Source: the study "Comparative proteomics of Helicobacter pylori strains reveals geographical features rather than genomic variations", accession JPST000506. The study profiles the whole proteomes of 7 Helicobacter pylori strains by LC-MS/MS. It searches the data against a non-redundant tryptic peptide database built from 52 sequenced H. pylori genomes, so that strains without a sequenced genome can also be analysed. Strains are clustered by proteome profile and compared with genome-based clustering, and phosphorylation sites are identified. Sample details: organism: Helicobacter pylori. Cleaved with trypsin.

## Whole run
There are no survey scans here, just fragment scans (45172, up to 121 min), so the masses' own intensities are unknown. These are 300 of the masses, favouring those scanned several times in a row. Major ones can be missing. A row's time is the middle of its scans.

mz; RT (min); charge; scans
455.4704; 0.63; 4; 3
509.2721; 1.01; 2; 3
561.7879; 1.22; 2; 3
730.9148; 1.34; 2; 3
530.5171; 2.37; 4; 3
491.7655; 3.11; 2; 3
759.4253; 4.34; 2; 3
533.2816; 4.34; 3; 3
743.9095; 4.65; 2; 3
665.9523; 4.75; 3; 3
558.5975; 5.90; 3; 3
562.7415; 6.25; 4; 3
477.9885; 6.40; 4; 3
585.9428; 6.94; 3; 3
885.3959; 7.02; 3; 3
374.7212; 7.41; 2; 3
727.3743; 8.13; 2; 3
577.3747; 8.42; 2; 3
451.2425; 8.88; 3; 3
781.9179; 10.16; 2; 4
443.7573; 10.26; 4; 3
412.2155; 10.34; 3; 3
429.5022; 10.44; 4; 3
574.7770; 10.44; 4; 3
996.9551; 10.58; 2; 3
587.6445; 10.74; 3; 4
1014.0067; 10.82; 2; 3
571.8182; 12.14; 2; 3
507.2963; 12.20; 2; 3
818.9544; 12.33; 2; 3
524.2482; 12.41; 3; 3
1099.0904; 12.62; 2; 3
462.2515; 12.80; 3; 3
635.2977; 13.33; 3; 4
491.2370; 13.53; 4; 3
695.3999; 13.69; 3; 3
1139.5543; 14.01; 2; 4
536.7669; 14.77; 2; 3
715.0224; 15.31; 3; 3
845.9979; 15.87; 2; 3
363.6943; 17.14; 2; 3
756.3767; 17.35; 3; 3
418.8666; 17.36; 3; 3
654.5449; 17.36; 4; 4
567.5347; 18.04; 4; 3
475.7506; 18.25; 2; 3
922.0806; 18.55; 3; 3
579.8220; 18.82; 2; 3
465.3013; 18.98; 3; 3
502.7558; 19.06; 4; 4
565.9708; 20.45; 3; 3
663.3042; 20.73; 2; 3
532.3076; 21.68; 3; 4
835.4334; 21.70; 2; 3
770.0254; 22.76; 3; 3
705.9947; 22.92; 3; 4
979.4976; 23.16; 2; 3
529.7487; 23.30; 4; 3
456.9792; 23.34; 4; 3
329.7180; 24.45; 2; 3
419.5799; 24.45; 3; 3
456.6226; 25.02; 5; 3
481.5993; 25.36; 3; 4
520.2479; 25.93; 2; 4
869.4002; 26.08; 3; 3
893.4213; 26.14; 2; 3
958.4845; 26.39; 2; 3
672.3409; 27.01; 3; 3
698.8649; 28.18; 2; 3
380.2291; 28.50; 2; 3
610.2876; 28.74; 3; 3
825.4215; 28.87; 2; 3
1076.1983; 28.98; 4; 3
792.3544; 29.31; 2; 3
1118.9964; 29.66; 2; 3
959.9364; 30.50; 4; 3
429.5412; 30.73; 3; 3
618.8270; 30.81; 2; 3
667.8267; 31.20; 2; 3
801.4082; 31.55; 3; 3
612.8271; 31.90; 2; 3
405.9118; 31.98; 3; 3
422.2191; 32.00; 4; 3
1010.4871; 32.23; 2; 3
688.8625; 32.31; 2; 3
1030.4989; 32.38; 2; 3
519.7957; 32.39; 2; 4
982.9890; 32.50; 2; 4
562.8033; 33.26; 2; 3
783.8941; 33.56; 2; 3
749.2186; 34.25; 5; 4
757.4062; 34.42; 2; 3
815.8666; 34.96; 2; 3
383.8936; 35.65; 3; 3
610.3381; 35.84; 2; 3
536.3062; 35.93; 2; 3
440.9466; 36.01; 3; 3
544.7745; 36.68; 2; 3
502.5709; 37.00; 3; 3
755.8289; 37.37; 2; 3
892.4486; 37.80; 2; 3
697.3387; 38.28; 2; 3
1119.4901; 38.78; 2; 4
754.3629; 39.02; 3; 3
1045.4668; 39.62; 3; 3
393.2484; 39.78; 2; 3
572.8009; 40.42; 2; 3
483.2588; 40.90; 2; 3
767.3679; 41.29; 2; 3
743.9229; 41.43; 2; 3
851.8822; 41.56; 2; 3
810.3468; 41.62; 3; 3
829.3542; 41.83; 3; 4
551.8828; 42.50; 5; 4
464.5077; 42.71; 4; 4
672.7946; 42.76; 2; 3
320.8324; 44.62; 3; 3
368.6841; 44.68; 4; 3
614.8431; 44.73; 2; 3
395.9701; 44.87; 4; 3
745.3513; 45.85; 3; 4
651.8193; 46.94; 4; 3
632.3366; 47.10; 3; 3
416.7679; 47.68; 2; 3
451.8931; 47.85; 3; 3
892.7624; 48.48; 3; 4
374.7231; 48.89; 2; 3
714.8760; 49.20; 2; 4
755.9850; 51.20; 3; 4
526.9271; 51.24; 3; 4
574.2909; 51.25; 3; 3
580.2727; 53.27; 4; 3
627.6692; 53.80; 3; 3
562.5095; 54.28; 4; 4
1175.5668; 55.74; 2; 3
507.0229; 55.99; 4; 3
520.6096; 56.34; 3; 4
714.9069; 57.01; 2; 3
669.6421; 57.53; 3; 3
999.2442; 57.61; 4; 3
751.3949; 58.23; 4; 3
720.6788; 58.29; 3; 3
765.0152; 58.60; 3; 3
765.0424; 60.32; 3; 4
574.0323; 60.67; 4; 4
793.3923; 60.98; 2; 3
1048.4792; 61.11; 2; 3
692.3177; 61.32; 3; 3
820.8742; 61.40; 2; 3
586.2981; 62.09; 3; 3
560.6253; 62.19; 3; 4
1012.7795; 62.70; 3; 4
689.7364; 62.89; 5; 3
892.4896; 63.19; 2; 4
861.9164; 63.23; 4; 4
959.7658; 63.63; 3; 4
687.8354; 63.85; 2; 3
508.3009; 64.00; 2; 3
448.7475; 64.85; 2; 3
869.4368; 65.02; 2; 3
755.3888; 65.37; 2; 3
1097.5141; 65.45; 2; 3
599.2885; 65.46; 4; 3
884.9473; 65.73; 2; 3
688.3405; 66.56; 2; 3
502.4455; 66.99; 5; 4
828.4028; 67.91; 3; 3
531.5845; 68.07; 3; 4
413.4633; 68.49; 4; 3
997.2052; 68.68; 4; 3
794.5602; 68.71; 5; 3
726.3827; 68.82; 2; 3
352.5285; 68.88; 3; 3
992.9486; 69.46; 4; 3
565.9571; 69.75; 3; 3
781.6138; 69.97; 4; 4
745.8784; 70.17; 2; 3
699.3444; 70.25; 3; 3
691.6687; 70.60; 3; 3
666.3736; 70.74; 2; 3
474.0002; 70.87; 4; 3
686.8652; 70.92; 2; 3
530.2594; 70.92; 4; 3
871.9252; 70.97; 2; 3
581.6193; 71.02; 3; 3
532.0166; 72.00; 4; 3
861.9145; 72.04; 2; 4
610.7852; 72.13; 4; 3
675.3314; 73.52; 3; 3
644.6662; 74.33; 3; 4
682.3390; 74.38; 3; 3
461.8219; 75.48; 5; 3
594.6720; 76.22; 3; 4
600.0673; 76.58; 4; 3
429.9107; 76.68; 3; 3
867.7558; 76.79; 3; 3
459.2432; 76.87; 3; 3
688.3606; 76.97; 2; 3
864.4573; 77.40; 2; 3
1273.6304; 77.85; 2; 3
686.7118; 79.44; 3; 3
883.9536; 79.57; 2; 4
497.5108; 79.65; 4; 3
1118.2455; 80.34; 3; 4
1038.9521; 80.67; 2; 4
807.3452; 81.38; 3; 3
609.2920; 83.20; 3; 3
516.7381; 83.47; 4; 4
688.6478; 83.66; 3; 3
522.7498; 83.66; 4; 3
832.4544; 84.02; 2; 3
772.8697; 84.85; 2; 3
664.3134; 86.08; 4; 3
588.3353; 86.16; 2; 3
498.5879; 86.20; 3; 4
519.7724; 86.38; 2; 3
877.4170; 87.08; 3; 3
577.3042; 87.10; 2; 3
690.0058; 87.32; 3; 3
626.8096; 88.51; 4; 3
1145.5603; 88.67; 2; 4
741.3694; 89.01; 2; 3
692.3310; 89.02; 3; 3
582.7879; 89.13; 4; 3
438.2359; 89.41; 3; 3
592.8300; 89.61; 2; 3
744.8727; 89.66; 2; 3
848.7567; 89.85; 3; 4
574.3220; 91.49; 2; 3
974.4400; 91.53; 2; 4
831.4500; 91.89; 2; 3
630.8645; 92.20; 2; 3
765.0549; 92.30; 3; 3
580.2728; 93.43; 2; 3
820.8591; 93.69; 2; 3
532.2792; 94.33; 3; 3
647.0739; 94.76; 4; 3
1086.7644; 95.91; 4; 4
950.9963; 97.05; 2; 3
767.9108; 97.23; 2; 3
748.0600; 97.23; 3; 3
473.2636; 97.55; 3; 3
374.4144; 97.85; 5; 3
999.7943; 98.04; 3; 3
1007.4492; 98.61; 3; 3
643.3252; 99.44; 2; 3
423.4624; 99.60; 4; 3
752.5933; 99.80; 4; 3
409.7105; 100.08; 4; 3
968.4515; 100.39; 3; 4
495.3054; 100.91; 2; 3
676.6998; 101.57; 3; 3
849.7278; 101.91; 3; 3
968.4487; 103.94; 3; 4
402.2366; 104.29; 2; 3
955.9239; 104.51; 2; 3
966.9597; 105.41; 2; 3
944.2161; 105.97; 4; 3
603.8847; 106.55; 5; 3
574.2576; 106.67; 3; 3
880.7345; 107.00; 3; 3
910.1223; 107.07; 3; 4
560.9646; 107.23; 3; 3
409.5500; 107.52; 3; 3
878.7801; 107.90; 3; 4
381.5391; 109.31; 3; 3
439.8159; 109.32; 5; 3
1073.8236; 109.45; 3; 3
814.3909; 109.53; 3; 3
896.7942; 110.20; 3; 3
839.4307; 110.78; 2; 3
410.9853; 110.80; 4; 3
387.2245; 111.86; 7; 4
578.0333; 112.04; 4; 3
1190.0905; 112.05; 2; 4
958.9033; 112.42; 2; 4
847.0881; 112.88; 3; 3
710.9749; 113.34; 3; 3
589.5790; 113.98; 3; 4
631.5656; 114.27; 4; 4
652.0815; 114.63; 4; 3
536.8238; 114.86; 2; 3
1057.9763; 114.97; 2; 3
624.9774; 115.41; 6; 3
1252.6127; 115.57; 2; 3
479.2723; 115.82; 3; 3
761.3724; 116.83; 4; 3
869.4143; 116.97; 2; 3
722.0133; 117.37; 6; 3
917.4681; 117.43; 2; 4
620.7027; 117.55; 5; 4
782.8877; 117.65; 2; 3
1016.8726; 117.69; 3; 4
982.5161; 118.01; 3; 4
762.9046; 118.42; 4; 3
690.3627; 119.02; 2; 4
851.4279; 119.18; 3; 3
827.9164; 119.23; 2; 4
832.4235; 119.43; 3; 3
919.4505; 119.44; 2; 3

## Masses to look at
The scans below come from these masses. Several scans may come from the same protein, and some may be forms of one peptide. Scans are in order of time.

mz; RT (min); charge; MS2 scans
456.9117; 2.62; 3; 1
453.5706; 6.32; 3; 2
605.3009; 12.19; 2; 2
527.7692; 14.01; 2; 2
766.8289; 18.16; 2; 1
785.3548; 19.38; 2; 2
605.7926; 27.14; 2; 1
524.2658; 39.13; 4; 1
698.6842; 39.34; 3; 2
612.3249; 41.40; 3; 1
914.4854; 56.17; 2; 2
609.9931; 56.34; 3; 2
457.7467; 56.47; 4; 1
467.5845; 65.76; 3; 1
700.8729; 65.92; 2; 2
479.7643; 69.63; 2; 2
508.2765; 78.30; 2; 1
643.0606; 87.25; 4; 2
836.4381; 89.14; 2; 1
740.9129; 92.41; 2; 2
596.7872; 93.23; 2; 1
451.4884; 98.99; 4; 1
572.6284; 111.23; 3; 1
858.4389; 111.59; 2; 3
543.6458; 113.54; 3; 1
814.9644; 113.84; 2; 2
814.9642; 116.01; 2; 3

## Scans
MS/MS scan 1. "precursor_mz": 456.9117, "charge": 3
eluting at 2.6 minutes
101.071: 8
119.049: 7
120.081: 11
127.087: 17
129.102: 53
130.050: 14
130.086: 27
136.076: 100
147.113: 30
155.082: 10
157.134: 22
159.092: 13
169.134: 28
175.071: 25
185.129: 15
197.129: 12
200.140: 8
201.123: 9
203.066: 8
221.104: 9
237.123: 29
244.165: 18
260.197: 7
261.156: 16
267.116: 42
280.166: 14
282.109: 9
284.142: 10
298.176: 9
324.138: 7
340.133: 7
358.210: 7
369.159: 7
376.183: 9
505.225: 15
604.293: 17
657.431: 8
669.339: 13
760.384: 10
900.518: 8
Peak annotations: -
Leading candidate: unknown

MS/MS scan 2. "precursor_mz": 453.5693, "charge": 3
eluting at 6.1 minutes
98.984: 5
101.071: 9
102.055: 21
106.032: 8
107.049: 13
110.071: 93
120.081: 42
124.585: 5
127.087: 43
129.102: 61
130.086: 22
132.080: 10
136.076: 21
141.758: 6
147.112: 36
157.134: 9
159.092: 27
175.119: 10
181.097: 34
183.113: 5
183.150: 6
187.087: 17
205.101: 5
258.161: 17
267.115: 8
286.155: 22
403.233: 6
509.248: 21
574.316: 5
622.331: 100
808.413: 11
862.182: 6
Peak annotations: -
Leading candidate: unassigned

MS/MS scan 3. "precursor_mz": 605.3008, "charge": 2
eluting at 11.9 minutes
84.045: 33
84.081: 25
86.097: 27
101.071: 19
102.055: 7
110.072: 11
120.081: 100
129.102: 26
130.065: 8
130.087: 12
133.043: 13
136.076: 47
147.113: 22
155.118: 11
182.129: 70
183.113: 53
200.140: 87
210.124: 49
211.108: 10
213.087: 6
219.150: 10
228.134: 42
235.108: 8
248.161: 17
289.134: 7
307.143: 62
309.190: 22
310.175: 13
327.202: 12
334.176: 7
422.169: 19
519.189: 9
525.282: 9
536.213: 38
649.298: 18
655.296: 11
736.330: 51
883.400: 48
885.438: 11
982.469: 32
Peak annotations:
  84.045 immonium Q-NH3
  84.081 immonium K-NH3
  86.097 immonium L/I
  101.071 a1
  120.081 immonium F
  129.102 y1-H2O
  130.087 y1-NH3
  133.043 immonium C(cam)
  147.113 y1
  200.140 a2
  210.124 b2-H2O
  211.108 b2-NH3
  228.134 b2
  235.108 internal FS
  289.134 y2-H2O
  307.143 y2
  309.190 b3-H2O
  310.175 b3-NH3
  327.202 b3
  334.176 internal VFS
  422.169 y3
  519.189 y4-NH3
  536.213 y4
  649.298 y5
  736.330 y6
  883.400 y7
  982.469 y8
Leading candidate: QVVFSINDC[Carbamidomethyl]K [firm]
From: NAD(P)/FAD-dependent oxidoreductase (RGC53_06330, A0AAW8XE08)

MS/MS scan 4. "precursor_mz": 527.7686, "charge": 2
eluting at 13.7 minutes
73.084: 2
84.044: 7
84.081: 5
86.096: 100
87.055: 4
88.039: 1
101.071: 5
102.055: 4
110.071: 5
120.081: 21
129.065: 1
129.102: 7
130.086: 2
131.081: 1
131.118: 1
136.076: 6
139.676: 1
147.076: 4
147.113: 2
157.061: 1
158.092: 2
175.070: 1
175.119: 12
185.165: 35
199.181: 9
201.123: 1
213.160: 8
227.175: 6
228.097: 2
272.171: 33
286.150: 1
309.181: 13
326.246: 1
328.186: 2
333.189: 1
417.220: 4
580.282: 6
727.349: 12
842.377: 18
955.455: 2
Peak annotations:
  84.044 immonium Q-NH3
  86.096 immonium L/I
  87.055 immonium N
  88.039 immonium D
  101.071 immonium Q
  120.081 immonium F
  136.076 immonium Y
  158.092 y1-NH3
  175.119 y1
  185.165 a2
  213.160 b2
  286.150 y2-NH3
  328.186 b3
  417.220 y3
  580.282 y4
  727.349 y5
  842.377 y6
  955.455 y7
Leading candidate: VLDFYNQR [firm]
From: NAD-dependent protein deacylase (cobB, O25849)

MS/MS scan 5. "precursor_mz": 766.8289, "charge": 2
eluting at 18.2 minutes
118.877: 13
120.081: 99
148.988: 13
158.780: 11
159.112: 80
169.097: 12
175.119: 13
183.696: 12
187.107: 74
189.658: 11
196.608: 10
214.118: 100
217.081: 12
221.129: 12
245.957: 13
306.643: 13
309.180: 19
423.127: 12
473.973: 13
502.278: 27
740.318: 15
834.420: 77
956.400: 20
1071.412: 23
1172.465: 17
Peak annotations:
  120.081 immonium F
  175.119 y1
  214.118 b2
  740.318 y6
  956.400 y8
  1071.412 y9
  1172.465 y10
Leading candidate: VNFTDN[Deamidated]TSESFDR [good]
From: NAD(P)/FAD-dependent oxidoreductase (RGC53_06330, A0AAW8XE08)

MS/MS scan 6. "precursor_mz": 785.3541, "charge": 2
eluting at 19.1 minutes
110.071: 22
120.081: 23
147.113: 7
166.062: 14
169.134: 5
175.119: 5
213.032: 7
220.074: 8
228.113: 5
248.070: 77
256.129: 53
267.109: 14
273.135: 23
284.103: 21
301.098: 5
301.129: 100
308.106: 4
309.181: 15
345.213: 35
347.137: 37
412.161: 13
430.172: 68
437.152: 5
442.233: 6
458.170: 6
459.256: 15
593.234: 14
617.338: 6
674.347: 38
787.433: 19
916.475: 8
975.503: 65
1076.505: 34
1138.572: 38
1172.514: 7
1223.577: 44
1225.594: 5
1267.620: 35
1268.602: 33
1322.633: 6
Peak annotations:
  120.081 immonium F
  147.113 y1
  220.074 a2
  248.070 b2
  345.213 y3
  347.137 b3
  437.152 internal FC[Carbamidomethyl]E
  442.233 y4-NH3
  459.256 y4
  674.347 y6
  787.433 y7
  916.475 y8
  1076.505 y9
  1223.577 y10
  1322.633 y11
Leading candidate: SC[Carbamidomethyl]VFC[Carbamidomethyl]EISQNPTK [firm]
From: AP-4-A phosphorylase (HPATCC43504_00940, A0AAD1G3W8)

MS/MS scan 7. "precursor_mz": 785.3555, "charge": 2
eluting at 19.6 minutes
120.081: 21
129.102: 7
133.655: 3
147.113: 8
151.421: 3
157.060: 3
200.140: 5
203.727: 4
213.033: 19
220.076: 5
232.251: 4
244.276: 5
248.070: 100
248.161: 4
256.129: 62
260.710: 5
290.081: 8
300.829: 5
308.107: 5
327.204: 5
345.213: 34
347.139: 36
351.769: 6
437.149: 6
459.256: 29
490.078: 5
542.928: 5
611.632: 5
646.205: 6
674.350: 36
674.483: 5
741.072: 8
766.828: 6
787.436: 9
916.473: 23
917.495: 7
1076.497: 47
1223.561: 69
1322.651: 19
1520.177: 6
Same precursor as scan 6. Recurring here: that scan's y3, y4, y6, y7, y8, y9, y10 and y11.
Peak annotations:
  120.081 immonium F
  129.102 y1-H2O
  147.113 y1
  220.076 a2
  248.070 b2
  248.161 y2
  290.081 internal C[Carbamidomethyl]E
  308.107 internal FC[Carbamidomethyl]
  327.204 y3-H2O
  345.213 y3
  347.139 b3
  437.149 internal FC[Carbamidomethyl]E
  459.256 y4
  674.350 y6
  787.436 y7
  916.473 y8
  1076.497 y9
  1223.561 y10
  1322.651 y11
Leading candidate: SC[Carbamidomethyl]VFC[Carbamidomethyl]EISQNPTK [firm]
From: AP-4-A phosphorylase (HPATCC43504_00940, A0AAD1G3W8)

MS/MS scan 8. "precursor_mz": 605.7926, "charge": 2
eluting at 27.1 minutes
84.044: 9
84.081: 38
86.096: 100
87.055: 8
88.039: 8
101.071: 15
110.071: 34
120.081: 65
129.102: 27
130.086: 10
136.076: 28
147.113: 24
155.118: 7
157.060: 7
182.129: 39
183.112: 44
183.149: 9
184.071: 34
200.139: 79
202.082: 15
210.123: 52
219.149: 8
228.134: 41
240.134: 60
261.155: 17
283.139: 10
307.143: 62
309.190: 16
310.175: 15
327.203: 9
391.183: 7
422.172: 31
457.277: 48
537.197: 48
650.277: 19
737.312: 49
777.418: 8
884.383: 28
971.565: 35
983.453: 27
Compared with scan 3, the neutral mass is about 0.98 Da heavier. Recurring here: scan 3's b2, b3, y1, y2 and y3. Moved by the same mass: that scan's y4 to 537.197, y5 to 650.277, y6 to 737.312, y7 to 884.383, y8 to 983.453.
Peak annotations:
  84.044 immonium Q-NH3
  84.081 immonium K-NH3
  86.096 immonium L/I
  88.039 immonium D
  101.071 a1
  120.081 immonium F
  129.102 y1-H2O
  130.086 y1-NH3
  147.113 y1
  200.139 a2
  210.123 b2-H2O
  228.134 b2
  307.143 y2
  309.190 b3-H2O
  310.175 b3-NH3
  327.203 b3
  422.172 y3
  537.197 y4
  650.277 y5
  737.312 y6
  884.383 y7
  983.453 y8
Leading candidate: QVVFSIN[Deamidated]DC[Carbamidomethyl]K [firm]
From: NAD(P)/FAD-dependent oxidoreductase (RGC53_06330, A0AAW8XE08)

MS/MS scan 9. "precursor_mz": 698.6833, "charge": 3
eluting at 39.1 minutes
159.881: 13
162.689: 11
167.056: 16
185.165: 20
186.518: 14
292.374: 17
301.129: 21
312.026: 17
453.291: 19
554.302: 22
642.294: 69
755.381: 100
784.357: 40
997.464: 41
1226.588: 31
Peak annotations:
  301.129 b2
  554.302 y4
  642.294 b5
  755.381 b6
  784.357 y6
  997.464 y8
  1226.588 y10
Leading candidate: HYQVNIITQNVDDLHER [good]
From: NAD-dependent protein deacylase (cobB, O25849)

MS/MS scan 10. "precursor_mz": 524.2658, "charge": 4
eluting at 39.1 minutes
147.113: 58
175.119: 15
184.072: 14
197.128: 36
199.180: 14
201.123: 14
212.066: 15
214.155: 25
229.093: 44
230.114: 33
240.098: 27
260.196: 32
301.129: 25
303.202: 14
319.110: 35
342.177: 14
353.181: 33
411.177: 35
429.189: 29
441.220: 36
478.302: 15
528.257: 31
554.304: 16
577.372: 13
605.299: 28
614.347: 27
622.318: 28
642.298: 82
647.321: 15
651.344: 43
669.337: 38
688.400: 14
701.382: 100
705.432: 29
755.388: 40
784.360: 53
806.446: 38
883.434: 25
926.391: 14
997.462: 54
The same neutral mass as scan 9, at another charge and at about the same time. Shared peaks include scan 9's b2, b5, b6, y4, y6 and y8.
Peak annotations:
  175.119 y1
  301.129 b2
  342.177 internal QVN
  411.177 b3-H2O
  429.189 b3
  441.220 y3
  528.257 b4
  554.304 y4
  642.298 b5
  669.337 y5
  755.388 b6
  784.360 y6
  883.434 y7
  997.462 y8
Leading candidate: HYQVNIITQNVDDLHER [firm]
From: NAD-dependent protein deacylase (cobB, O25849)

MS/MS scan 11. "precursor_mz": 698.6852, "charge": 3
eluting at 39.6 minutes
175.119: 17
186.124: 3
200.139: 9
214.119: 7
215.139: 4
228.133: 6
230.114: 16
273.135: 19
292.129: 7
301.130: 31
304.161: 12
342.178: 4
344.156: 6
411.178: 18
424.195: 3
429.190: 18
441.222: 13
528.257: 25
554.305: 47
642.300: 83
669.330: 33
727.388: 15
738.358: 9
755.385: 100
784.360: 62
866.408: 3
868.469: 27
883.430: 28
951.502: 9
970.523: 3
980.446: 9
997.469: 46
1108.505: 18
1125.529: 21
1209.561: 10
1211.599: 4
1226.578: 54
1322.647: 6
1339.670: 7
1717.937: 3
The same neutral mass as scan 10, in a different charge state and at about the same time. Recurring here: that scan's b6, y1, y3, y4, y5, y6, y7 and y8.
Peak annotations:
  175.119 y1
  186.124 internal VN-CO
  200.139 internal QV-CO
  214.119 internal VN
  215.139 internal IT
  228.133 internal QV
  230.114 internal TQ
  273.135 a2
  292.129 internal YQ
  301.130 b2
  304.161 y2
  342.178 internal QVN
  344.156 internal TQN
  411.178 b3-H2O
  424.195 y3-NH3
  429.190 b3
  441.222 y3
  528.257 b4
  554.305 y4
  642.300 b5
  669.330 y5
  727.388 a6
  738.358 b6-NH3
  755.385 b6
  784.360 y6
  866.408 y7-NH3
  868.469 b7
  883.430 y7
  951.502 b8-H2O
  980.446 y8-NH3
  997.469 y8
  1108.505 y9-NH3
  1125.529 y9
  1209.561 y10-NH3
  1226.578 y10
  1322.647 y11-NH3
  1339.670 y11
Leading candidate: HYQVNIITQNVDDLHER [firm]
From: NAD-dependent protein deacylase (cobB, O25849)

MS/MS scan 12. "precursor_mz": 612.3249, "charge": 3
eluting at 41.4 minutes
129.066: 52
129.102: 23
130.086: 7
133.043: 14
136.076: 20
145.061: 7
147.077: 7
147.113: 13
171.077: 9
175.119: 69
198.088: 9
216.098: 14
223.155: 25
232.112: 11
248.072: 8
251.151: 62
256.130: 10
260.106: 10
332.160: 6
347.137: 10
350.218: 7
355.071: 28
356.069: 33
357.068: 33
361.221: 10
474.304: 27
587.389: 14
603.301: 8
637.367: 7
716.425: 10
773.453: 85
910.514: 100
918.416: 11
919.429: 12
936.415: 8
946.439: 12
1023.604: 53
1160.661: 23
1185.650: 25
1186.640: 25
Peak annotations:
  129.066 b2
  133.043 immonium C(cam)
  145.061 internal GS
  175.119 y1
  198.088 b3-H2O
  216.098 b3
  223.155 internal LH-CO
  232.112 internal C[Carbamidomethyl]V-CO
  248.072 internal SC[Carbamidomethyl]
  251.151 internal LH
  260.106 internal C[Carbamidomethyl]V
  347.137 internal SC[Carbamidomethyl]V
  350.218 internal VLH
  361.221 y3
  474.304 y4
  587.389 y5
  637.367 y11(2+)
  716.425 y6
  773.453 y7
  910.514 y8
  1023.604 y9
  1160.661 y10
Leading candidate: AGSSC[Carbamidomethyl]VLHLHGELLSVR [firm]
From: a variant or close relative of NAD-dependent protein deacylase (cobB, O25849)

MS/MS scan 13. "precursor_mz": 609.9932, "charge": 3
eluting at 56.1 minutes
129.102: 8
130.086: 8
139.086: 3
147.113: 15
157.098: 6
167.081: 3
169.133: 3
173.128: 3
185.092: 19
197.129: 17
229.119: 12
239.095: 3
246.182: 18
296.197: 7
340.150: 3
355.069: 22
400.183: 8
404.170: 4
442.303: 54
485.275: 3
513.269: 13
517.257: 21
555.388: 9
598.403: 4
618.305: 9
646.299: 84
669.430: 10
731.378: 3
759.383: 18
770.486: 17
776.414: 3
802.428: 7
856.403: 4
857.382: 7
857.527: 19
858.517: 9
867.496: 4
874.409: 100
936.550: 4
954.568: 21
Peak annotations:
  129.102 y1-H2O
  130.086 y1-NH3
  147.113 y1
  157.098 internal PS-CO
  167.081 internal PS-H2O
  169.133 internal PV-CO
  173.128 y3(2+)
  185.092 internal PS
  197.129 internal PV
  229.119 internal LD
  246.182 y2
  296.197 internal PVV
  400.183 internal PSTN
  404.170 b3
  442.303 y4
  513.269 internal PSTNI
  517.257 b4
  555.388 y5
  618.305 a5
  646.299 b5
  669.430 y6
  759.383 b6
  856.403 b7-H2O
  857.382 b7-NH3
  874.409 b7
  936.550 y9-H2O
  954.568 y9
Leading candidate: RC[Carbamidomethyl]SLELDPSTNIPVVK [firm]
From: NAD(P)/FAD-dependent oxidoreductase (RGC53_06330, A0AAW8XE08)

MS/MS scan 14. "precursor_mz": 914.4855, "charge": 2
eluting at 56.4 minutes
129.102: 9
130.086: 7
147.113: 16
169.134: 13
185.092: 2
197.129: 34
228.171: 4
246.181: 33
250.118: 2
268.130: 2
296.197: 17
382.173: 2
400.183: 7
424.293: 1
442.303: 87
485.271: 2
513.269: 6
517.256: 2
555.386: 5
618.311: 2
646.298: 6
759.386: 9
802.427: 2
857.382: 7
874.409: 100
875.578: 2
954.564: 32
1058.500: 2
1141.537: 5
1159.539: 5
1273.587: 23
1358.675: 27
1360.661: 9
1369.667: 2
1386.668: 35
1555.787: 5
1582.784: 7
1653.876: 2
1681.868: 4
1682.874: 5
Same neutral mass as scan 13, in a different charge state and at about the same time. Shared peaks include that scan's b5, b6, b7, y1, y2, y4, y5 and y9.
Peak annotations:
  129.102 y1-H2O
  130.086 y1-NH3
  147.113 y1
  169.134 internal PV-CO
  185.092 internal PS
  197.129 internal PV
  228.171 y2-H2O
  246.181 y2
  296.197 internal PVV
  400.183 internal PSTN
  424.293 y4-H2O
  442.303 y4
  513.269 internal PSTNI
  517.256 b4
  555.386 y5
  646.298 b5
  759.386 b6
  857.382 b7-NH3
  874.409 b7
  954.564 y9
  1058.500 b9
  1141.537 b10-H2O
  1159.539 b10
  1273.587 b11
  1358.675 a12
  1386.668 b12
  1582.784 b14
  1681.868 b15
  1682.874 b15 iso1
Leading candidate: RC[Carbamidomethyl]SLELDPSTNIPVVK [firm]
From: NAD(P)/FAD-dependent oxidoreductase (RGC53_06330, A0AAW8XE08)

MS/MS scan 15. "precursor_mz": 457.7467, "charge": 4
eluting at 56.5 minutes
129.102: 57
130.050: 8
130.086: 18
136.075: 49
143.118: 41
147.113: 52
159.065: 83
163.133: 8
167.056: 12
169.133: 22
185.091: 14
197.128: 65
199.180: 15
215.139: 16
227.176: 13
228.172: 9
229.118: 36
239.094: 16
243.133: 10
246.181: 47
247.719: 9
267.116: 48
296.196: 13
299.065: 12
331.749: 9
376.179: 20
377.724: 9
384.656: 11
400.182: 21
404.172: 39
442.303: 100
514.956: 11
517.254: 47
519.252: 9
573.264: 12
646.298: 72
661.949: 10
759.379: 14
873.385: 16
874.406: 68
Same neutral mass as scan 13, at another charge and at about the same time. Recurring here: that scan's b3, b4, b5, b6, b7, y1, y2 and y4.
Peak annotations:
  129.102 y1-H2O
  130.086 y1-NH3
  147.113 y1
  169.133 internal PV-CO
  185.091 internal PS
  197.128 internal PV
  215.139 internal LE-CO
  228.172 y2-H2O
  229.118 internal LD
  243.133 internal LE
  246.181 y2
  296.196 internal PVV
  376.179 a3
  400.182 internal PSTN
  404.172 b3
  442.303 y4
  517.254 b4
  646.298 b5
  759.379 b6
  874.406 b7
Leading candidate: RC[Carbamidomethyl]SLELDPSTNIPVVK [firm]
From: NAD(P)/FAD-dependent oxidoreductase (RGC53_06330, A0AAW8XE08)

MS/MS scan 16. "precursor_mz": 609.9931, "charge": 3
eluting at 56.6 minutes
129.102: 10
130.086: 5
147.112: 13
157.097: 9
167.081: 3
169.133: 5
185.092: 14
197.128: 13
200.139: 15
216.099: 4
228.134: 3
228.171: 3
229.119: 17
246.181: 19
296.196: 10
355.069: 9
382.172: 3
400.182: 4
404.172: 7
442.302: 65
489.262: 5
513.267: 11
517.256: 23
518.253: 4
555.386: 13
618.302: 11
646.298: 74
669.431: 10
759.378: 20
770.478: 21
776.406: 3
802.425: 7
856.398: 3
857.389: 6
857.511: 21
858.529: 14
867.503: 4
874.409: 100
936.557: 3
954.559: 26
Same neutral mass as scan 15, at another charge and at about the same time. Shared peaks include that scan's b3, b4, b5, b6, b7, y1, y2 and y4.
Peak annotations:
  129.102 y1-H2O
  130.086 y1-NH3
  147.112 y1
  157.097 internal PS-CO
  167.081 internal PS-H2O
  169.133 internal PV-CO
  185.092 internal PS
  197.128 internal PV
  200.139 internal NI-CO
  216.099 internal TN
  228.134 internal NI
  228.171 y2-H2O
  229.119 internal LD
  246.181 y2
  296.196 internal PVV
  400.182 internal PSTN
  404.172 b3
  442.302 y4
  489.262 a4
  513.267 internal PSTNI
  517.256 b4
  555.386 y5
  618.302 a5
  646.298 b5
  669.431 y6
  759.378 b6
  770.478 y7
  856.398 b7-H2O
  857.389 b7-NH3
  857.511 y8
  874.409 b7
  936.557 y9-H2O
  954.559 y9
Leading candidate: RC[Carbamidomethyl]SLELDPSTNIPVVK [firm]
From: NAD(P)/FAD-dependent oxidoreductase (RGC53_06330, A0AAW8XE08)

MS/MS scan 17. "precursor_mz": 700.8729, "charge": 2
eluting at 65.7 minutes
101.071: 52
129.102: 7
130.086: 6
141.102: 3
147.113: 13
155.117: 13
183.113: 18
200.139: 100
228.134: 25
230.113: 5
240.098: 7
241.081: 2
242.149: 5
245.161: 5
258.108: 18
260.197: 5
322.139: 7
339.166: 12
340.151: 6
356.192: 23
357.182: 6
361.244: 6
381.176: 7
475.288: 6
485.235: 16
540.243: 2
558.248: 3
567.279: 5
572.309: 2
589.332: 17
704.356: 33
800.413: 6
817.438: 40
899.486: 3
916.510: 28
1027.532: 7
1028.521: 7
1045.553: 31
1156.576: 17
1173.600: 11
Peak annotations:
  101.071 immonium Q
  129.102 y1-H2O
  130.086 y1-NH3
  147.113 y1
  200.139 a2
  228.134 b2
  230.113 internal QE-CO
  240.098 internal QE-H2O
  242.149 internal LQ
  258.108 internal QE
  260.197 y2
  339.166 b3-NH3
  356.192 b3
  361.244 y3
  475.288 y4
  485.235 b4
  567.279 b5-NH3
  572.309 y5-NH3
  589.332 y5
  704.356 y6
  800.413 y7-NH3
  817.438 y7
  899.486 y8-NH3
  916.510 y8
  1027.532 y9-H2O
  1028.521 y9-NH3
  1045.553 y9
  1156.576 y10-NH3
  1173.600 y10
Leading candidate: NLQEVLDNNTLK [firm]
From: NAD(P)/FAD-dependent oxidoreductase (RGC53_06330, A0AAW8XE08)

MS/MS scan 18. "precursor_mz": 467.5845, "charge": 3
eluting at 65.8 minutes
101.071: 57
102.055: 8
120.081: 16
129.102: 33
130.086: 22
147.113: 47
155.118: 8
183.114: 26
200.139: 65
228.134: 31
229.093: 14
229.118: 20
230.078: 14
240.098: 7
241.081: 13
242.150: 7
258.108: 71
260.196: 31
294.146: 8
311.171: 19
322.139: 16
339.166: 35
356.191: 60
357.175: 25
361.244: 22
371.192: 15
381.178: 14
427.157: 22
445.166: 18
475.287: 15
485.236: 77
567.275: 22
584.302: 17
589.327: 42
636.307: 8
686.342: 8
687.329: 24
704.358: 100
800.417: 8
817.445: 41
The same neutral mass as scan 17, at another charge and at about the same time. The peaks in common include that scan's b4, y1, y2, y3, y4, y5, y6 and y7.
Peak annotations:
  101.071 immonium Q
  102.055 immonium E
  129.102 y1-H2O
  130.086 y1-NH3
  147.113 y1
  200.139 a2
  228.134 b2
  229.093 internal NN
  229.118 internal EV
  230.078 internal DN
  240.098 internal QE-H2O
  242.150 internal LQ
  258.108 internal QE
  260.196 y2
  339.166 b3-NH3
  356.191 b3
  357.175 internal QEV
  361.244 y3
  371.192 internal LQE
  445.166 internal DNNT
  475.287 y4
  485.236 b4
  567.275 b5-NH3
  584.302 b5
  589.327 y5
  686.342 y6-H2O
  687.329 y6-NH3
  704.358 y6
  800.417 y7-NH3
  817.445 y7
Leading candidate: NLQEVLDNNTLK [firm]
From: NAD(P)/FAD-dependent oxidoreductase (RGC53_06330, A0AAW8XE08)

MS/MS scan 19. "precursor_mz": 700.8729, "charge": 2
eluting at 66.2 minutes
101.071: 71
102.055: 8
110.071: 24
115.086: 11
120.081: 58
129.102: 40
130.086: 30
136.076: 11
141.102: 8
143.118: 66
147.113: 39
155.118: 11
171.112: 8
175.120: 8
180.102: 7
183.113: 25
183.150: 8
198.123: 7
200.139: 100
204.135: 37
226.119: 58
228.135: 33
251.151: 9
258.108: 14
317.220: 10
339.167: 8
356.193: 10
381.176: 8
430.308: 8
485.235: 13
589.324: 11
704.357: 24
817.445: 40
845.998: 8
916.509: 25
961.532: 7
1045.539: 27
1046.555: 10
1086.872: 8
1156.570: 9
Same precursor as scan 17. Shared peaks include that scan's b3, b4, y1, y5, y6, y7, y8 and y9.
Peak annotations:
  101.071 immonium Q
  102.055 immonium E
  129.102 y1-H2O
  130.086 y1-NH3
  147.113 y1
  200.139 a2
  228.135 b2
  258.108 internal QE
  339.167 b3-NH3
  356.193 b3
  485.235 b4
  589.324 y5
  704.357 y6
  817.445 y7
  916.509 y8
  1045.539 y9
  1156.570 y10-NH3
Leading candidate: NLQEVLDNNTLK [firm]
From: NAD(P)/FAD-dependent oxidoreductase (RGC53_06330, A0AAW8XE08)

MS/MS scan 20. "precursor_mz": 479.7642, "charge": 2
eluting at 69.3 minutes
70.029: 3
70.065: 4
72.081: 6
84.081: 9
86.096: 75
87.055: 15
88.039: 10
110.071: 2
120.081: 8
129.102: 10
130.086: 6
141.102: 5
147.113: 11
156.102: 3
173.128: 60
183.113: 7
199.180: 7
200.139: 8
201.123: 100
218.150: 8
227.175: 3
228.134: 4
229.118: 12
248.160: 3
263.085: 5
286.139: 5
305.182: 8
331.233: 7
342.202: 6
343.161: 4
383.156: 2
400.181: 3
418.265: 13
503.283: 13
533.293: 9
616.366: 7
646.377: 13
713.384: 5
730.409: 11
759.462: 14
Peak annotations:
  84.081 immonium K-NH3
  86.096 immonium L/I
  87.055 immonium N
  88.039 a1
  129.102 y1-H2O
  130.086 y1-NH3
  147.113 y1
  200.139 y2-H2O
  201.123 a2
  218.150 y2
  228.134 internal LN
  229.118 b2
  286.139 internal LGD
  331.233 y3
  343.161 b3
  400.181 internal NLGD
  503.283 y5
  616.366 y6
  713.384 y7-NH3
  730.409 y7
Leading candidate: DLNLGDLAK [firm]
From: NAD-dependent protein deacylase (cobB, O25849)
Probable co-eluting peptide: SLLIDIGTK, charge 2, m/z 480.29; its peaks: y2 248.160, y3 305.182, y4 418.265, y5 533.293, y6 646.377, y7 759.462

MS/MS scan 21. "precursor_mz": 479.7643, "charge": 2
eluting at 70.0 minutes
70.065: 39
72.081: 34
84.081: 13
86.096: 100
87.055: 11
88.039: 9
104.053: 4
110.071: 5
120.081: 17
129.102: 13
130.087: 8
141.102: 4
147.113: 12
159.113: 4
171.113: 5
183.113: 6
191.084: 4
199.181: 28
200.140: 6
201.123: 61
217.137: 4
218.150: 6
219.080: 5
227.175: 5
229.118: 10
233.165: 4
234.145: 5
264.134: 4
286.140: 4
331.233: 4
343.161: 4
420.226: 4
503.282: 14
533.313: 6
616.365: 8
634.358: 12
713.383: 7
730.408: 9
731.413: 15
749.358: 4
Same precursor as scan 20. Shared peaks include scan 20's b2, b3, y1, y2, y3, y5, y6 and y7.
Peak annotations:
  84.081 immonium K-NH3
  86.096 immonium L/I
  87.055 immonium N
  88.039 a1
  129.102 y1-H2O
  130.087 y1-NH3
  147.113 y1
  171.113 internal LG
  200.140 y2-H2O
  201.123 a2
  218.150 y2
  229.118 b2
  286.140 internal LGD
  331.233 y3
  343.161 b3
  503.282 y5
  616.365 y6
  713.383 y7-NH3
  730.408 y7
Leading candidate: DLNLGDLAK [firm]
From: NAD-dependent protein deacylase (cobB, O25849)

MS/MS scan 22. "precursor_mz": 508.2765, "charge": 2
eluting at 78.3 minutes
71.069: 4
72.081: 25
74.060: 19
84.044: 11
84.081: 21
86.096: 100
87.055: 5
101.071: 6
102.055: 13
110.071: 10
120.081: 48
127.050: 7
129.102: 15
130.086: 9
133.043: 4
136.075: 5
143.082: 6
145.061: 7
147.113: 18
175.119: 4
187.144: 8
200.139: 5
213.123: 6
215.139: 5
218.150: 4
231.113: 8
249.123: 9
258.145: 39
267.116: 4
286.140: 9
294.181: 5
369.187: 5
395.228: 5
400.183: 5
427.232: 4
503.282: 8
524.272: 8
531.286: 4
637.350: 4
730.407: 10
Compared with scan 21, this peptide measures about 57.02 Da heavier. Shared peaks include scan 21's y1, y2, y5 and y7. Moved by the same mass: scan 21's b2 to 286.140, b3 to 400.183.
Peak annotations:
  84.081 immonium K-NH3
  86.096 immonium L/I
  87.055 immonium N
  129.102 y1-H2O
  130.086 y1-NH3
  145.061 a1
  147.113 y1
  200.139 y2-H2O
  218.150 y2
  258.145 a2
  286.140 b2
  400.183 b3
  503.282 y5
  730.407 y7
Leading candidate: [Carbamidomethyl]-DLNLGDLAK [tentative]; D[Carbamidomethyl]LNLGDLAK [speculative]
From: NAD-dependent protein deacylase (cobB, O25849), if the peptide is right

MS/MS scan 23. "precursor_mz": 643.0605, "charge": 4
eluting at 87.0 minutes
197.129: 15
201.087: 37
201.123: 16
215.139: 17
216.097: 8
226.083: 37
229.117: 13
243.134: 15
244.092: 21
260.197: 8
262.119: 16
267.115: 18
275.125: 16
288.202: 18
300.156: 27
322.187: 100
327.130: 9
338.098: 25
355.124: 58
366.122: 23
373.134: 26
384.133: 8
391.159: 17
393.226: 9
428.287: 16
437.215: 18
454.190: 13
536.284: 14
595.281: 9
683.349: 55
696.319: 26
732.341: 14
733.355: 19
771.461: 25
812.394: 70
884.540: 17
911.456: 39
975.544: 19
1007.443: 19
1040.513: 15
Peak annotations: -
Leading candidate: not identified
Some peaks fit a peptide that may have been co-isolated: ENEVEFVDFR, charge 2, m/z 642.30; its peaks: b2 244.092, y2 322.187, b3 373.134, y3 437.215, y4 536.284, y5 683.349, y6 812.394

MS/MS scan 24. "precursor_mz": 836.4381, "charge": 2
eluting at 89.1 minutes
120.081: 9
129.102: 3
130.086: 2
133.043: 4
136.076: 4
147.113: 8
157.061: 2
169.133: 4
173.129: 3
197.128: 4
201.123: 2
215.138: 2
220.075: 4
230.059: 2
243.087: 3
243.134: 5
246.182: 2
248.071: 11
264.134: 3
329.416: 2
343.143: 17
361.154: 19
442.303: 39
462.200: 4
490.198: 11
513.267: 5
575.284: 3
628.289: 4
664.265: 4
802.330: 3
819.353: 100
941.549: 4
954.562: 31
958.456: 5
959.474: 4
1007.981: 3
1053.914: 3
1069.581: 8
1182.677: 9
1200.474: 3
Compared with scan 14, this peptide measures about 156.09 Da lighter. Recurring here: scan 14's y1, y2, y4 and y9. Moved by the same mass: that scan's b4 to 361.154 (b3 here), b5 to 490.198 (b4 here).
Peak annotations:
  129.102 y1-H2O
  130.086 y1-NH3
  133.043 a1
  147.113 y1
  169.133 internal PV-CO
  173.129 internal SL-CO
  197.128 internal PV
  201.123 internal SL
  215.138 internal LE-CO
  220.075 a2
  230.059 b2-H2O
  243.134 internal LE
  246.182 y2
  248.071 b2
  343.143 b3-H2O
  361.154 b3
  442.303 y4
  462.200 a4
  490.198 b4
  513.267 internal PSTNI
  954.562 y9
  1069.581 y10
  1182.677 y11
Leading candidate: C[Carbamidomethyl]SLELDPSTNIPVVK [firm]
From: NAD(P)/FAD-dependent oxidoreductase (RGC53_06330, A0AAW8XE08)

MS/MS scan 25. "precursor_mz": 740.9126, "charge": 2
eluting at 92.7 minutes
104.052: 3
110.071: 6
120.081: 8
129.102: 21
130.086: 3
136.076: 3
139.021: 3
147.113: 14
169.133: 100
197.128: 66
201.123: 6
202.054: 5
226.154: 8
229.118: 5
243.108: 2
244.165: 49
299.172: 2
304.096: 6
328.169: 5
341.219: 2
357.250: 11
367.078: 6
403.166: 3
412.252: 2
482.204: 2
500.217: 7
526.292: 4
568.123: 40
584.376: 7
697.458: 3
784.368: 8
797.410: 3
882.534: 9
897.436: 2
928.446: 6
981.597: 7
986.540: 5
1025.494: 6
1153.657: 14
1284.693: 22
Peak annotations: -
Leading candidate: unidentified

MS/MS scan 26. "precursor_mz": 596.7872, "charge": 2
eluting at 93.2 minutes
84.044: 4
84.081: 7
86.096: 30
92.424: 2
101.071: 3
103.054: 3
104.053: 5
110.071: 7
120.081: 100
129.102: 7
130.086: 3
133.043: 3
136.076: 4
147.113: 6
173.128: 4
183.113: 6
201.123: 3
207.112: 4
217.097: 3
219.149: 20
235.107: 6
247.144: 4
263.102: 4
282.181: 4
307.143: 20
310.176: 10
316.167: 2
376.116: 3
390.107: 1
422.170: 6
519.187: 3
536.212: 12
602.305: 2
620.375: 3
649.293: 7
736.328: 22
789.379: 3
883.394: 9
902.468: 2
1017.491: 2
Against scan 3, this peptide measures about 17.03 Da lighter. The peaks in common include scan 3's y1, y2, y3, y4, y5, y6 and y7. Shifted by that mass: that scan's b3 to 310.176.
Peak annotations:
  84.044 a1
  84.081 immonium K-NH3
  86.096 immonium L/I
  101.071 immonium Q
  120.081 immonium F
  129.102 y1-H2O
  130.086 y1-NH3
  133.043 immonium C(cam)
  147.113 y1
  173.128 internal SI-CO
  183.113 a2
  201.123 internal SI
  207.112 internal FS-CO
  217.097 internal FS-H2O
  219.149 internal VF-CO
  235.107 internal FS
  247.144 internal VF
  282.181 a3
  307.143 y2
  310.176 b3
  390.107 internal NDC[Carbamidomethyl]
  422.170 y3
  519.187 y4-NH3
  536.212 y4
  649.293 y5
  736.328 y6
  883.394 y7
Leading candidate: [Gln->pyro-Glu]-QVVFSINDC[Carbamidomethyl]K [firm]
From: NAD(P)/FAD-dependent oxidoreductase (RGC53_06330, A0AAW8XE08)

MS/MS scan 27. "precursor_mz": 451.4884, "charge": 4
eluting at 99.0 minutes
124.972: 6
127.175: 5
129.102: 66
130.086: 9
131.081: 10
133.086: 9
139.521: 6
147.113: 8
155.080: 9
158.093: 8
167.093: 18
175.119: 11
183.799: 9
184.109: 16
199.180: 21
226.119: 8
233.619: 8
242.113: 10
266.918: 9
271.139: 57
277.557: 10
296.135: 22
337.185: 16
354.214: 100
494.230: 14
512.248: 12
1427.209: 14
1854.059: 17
Peak annotations: -
Leading candidate: no confident match

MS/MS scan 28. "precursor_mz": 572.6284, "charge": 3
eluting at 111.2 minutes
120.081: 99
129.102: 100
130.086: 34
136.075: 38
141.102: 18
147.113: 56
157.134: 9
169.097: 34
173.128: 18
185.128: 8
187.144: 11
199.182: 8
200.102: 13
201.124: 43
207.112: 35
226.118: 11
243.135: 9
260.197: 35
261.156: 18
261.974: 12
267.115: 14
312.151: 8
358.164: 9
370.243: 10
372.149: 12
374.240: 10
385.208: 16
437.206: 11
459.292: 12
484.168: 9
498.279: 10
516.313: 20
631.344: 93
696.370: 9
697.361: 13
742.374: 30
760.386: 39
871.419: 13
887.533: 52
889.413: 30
Peak annotations:
  129.102 y1-H2O
  130.086 y1-NH3
  147.113 y1
  260.197 y2
  358.164 internal DIE
  370.243 y3-H2O
  372.149 internal DGAQ
  385.208 b4
  459.292 y4
  516.313 y5
  631.344 y6
  742.374 y7-H2O
  760.386 y7
  871.419 y8-H2O
Leading candidate: LGVDIESLEEDGAQIK [firm]
From: a variant or close relative of NAD(P)/FAD-dependent oxidoreductase (RGC53_06330, A0AAW8XE08)

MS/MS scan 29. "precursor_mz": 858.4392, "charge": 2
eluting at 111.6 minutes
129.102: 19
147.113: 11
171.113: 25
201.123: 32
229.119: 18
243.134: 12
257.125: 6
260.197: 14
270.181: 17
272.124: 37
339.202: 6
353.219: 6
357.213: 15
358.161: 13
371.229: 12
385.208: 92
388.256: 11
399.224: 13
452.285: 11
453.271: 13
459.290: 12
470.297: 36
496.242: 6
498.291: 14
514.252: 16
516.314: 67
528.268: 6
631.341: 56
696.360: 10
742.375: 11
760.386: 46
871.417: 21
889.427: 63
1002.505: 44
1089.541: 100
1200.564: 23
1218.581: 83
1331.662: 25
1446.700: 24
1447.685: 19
The same neutral mass as scan 28, in a different charge state and at about the same time. Recurring here: scan 28's b4, y1, y2, y4, y5, y6 and y7.
Peak annotations:
  129.102 y1-H2O
  147.113 y1
  171.113 b2
  201.123 internal SL
  229.119 internal DI
  243.134 internal IE
  257.125 internal GAQ
  260.197 y2
  270.181 b3
  272.124 internal GVD
  357.213 a4
  358.161 internal DIE
  371.229 y3-NH3
  385.208 b4
  388.256 y3
  459.290 y4
  470.297 a5
  498.291 b5
  516.314 y5
  631.341 y6
  696.360 b7-H2O
  742.375 y7-H2O
  760.386 y7
  871.417 y8-H2O
  889.427 y8
  1002.505 y9
  1089.541 y10
  1200.564 b11
  1218.581 y11
  1331.662 y12
  1446.700 y13
Leading candidate: LGVDIESLEEDGAQIK [firm]
From: a variant or close relative of NAD(P)/FAD-dependent oxidoreductase (RGC53_06330, A0AAW8XE08)

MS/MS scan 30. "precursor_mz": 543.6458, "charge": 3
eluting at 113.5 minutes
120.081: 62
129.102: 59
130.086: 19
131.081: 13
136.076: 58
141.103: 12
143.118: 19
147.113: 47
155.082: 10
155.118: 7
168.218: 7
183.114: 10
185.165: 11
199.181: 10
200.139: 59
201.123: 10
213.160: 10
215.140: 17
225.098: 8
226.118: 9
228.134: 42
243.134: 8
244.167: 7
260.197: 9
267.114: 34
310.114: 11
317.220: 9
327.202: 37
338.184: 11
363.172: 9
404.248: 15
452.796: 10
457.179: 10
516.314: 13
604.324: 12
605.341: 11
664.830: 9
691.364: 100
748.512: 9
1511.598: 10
Peak annotations:
  129.102 y1-H2O
  130.086 y1-NH3
  147.113 y1
  183.114 internal LS-H2O
  185.165 internal LV-CO
  200.139 a2
  201.123 internal LS
  213.160 internal LV
  228.134 b2
  260.197 y2
  317.220 y3
  327.202 b3
  404.248 y4
  604.324 y6
  691.364 y7
Leading candidate: NLVILSGAGISAESGIK [firm]
From: NAD-dependent protein deacylase (cobB, O25849)

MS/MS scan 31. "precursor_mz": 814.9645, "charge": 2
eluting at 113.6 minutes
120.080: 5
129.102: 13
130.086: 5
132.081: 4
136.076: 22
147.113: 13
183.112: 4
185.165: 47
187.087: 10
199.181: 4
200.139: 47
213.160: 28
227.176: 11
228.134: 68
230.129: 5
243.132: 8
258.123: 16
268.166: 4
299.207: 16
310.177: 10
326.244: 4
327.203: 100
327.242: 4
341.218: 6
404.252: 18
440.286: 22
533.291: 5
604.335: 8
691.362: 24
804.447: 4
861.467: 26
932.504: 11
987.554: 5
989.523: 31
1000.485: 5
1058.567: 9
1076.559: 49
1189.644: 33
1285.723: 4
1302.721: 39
The same neutral mass as scan 30, in a different charge state and at about the same time. Recurring here: scan 30's b2, b3, y1, y4, y6 and y7.
Peak annotations:
  129.102 y1-H2O
  130.086 y1-NH3
  147.113 y1
  185.165 internal LV-CO
  199.181 internal IL-CO
  200.139 a2
  213.160 internal LV
  227.176 internal IL
  228.134 b2
  299.207 a3
  310.177 b3-NH3
  326.244 internal LVI
  327.203 b3
  404.252 y4
  440.286 b4
  533.291 y5
  604.335 y6
  691.362 y7
  804.447 y8
  861.467 y9
  932.504 y10
  989.523 y11
  1076.559 y12
  1189.644 y13
  1302.721 y14
Leading candidate: NLVILSGAGISAESGIK [firm]
From: NAD-dependent protein deacylase (cobB, O25849)

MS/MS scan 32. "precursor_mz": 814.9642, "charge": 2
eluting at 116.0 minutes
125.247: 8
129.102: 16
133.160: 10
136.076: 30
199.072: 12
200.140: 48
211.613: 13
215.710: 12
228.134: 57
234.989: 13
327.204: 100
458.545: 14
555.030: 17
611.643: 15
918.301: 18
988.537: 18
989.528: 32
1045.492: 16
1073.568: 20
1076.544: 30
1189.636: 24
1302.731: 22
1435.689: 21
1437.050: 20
Same precursor as scan 31, but 2 min later. Shared peaks include scan 31's b2, b3, y11, y13 and y14.
Peak annotations:
  129.102 y1-H2O
  200.140 a2
  228.134 b2
  327.204 b3
  989.528 y11
  1189.636 y13
  1302.731 y14
Leading candidate: NLVILSGAGISAESGIK [good]
From: NAD-dependent protein deacylase (cobB, O25849)

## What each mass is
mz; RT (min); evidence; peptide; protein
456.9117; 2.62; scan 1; not assigned; -
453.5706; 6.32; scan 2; not assigned; -
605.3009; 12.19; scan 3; QVVFSINDC[Carbamidomethyl]K; NAD(P)/FAD-dependent oxidoreductase (A0AAW8XE08)
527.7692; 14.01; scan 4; VLDFYNQR; cobB
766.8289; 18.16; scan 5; VNFTDN[Deamidated]TSESFDR; NAD(P)/FAD-dependent oxidoreductase (A0AAW8XE08)
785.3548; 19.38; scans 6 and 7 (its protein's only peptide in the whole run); SC[Carbamidomethyl]VFC[Carbamidomethyl]EISQNPTK; AP-4-A phosphorylase (A0AAD1G3W8) (rests on one peptide)
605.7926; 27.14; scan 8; QVVFSIN[Deamidated]DC[Carbamidomethyl]K; NAD(P)/FAD-dependent oxidoreductase (A0AAW8XE08)
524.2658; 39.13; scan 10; HYQVNIITQNVDDLHER; cobB
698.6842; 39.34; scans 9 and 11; HYQVNIITQNVDDLHER; cobB
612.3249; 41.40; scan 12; AGSSC[Carbamidomethyl]VLHLHGELLSVR; a variant or close relative of cobB
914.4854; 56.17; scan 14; RC[Carbamidomethyl]SLELDPSTNIPVVK; NAD(P)/FAD-dependent oxidoreductase (A0AAW8XE08)
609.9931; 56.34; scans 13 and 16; RC[Carbamidomethyl]SLELDPSTNIPVVK; NAD(P)/FAD-dependent oxidoreductase (A0AAW8XE08)
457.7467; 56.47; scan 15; RC[Carbamidomethyl]SLELDPSTNIPVVK; NAD(P)/FAD-dependent oxidoreductase (A0AAW8XE08)
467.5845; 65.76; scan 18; NLQEVLDNNTLK; NAD(P)/FAD-dependent oxidoreductase (A0AAW8XE08)
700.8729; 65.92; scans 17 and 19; NLQEVLDNNTLK; NAD(P)/FAD-dependent oxidoreductase (A0AAW8XE08)
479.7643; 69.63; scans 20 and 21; DLNLGDLAK; cobB
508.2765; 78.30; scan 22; [Carbamidomethyl]-DLNLGDLAK (uncertain); cobB, if the peptide is right
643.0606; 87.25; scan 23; not assigned; -
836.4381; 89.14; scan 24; C[Carbamidomethyl]SLELDPSTNIPVVK; NAD(P)/FAD-dependent oxidoreductase (A0AAW8XE08)
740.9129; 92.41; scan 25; not assigned; -
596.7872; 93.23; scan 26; [Gln->pyro-Glu]-QVVFSINDC[Carbamidomethyl]K; NAD(P)/FAD-dependent oxidoreductase (A0AAW8XE08)
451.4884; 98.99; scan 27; not assigned; -
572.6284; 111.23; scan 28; LGVDIESLEEDGAQIK; a variant or close relative of NAD(P)/FAD-dependent oxidoreductase (A0AAW8XE08)
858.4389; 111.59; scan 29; LGVDIESLEEDGAQIK; a variant or close relative of NAD(P)/FAD-dependent oxidoreductase (A0AAW8XE08)
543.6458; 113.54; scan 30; NLVILSGAGISAESGIK; cobB
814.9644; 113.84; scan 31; NLVILSGAGISAESGIK; cobB
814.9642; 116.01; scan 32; NLVILSGAGISAESGIK; cobB

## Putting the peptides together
- Scans 3, 5, 8, 13, 14, 15, 16, 17, 18, 19, 24, 26, 28 and 29: 6 peptides of NAD(P)/FAD-dependent oxidoreductase (RGC53_06330, A0AAW8XE08) or of its close relatives.
- Scans 4, 9, 10, 11, 12, 20, 21, 30, 31 and 32: 5 peptides of NAD-dependent protein deacylase (cobB, O25849) or of its close relatives. Scan 22 may belong here too.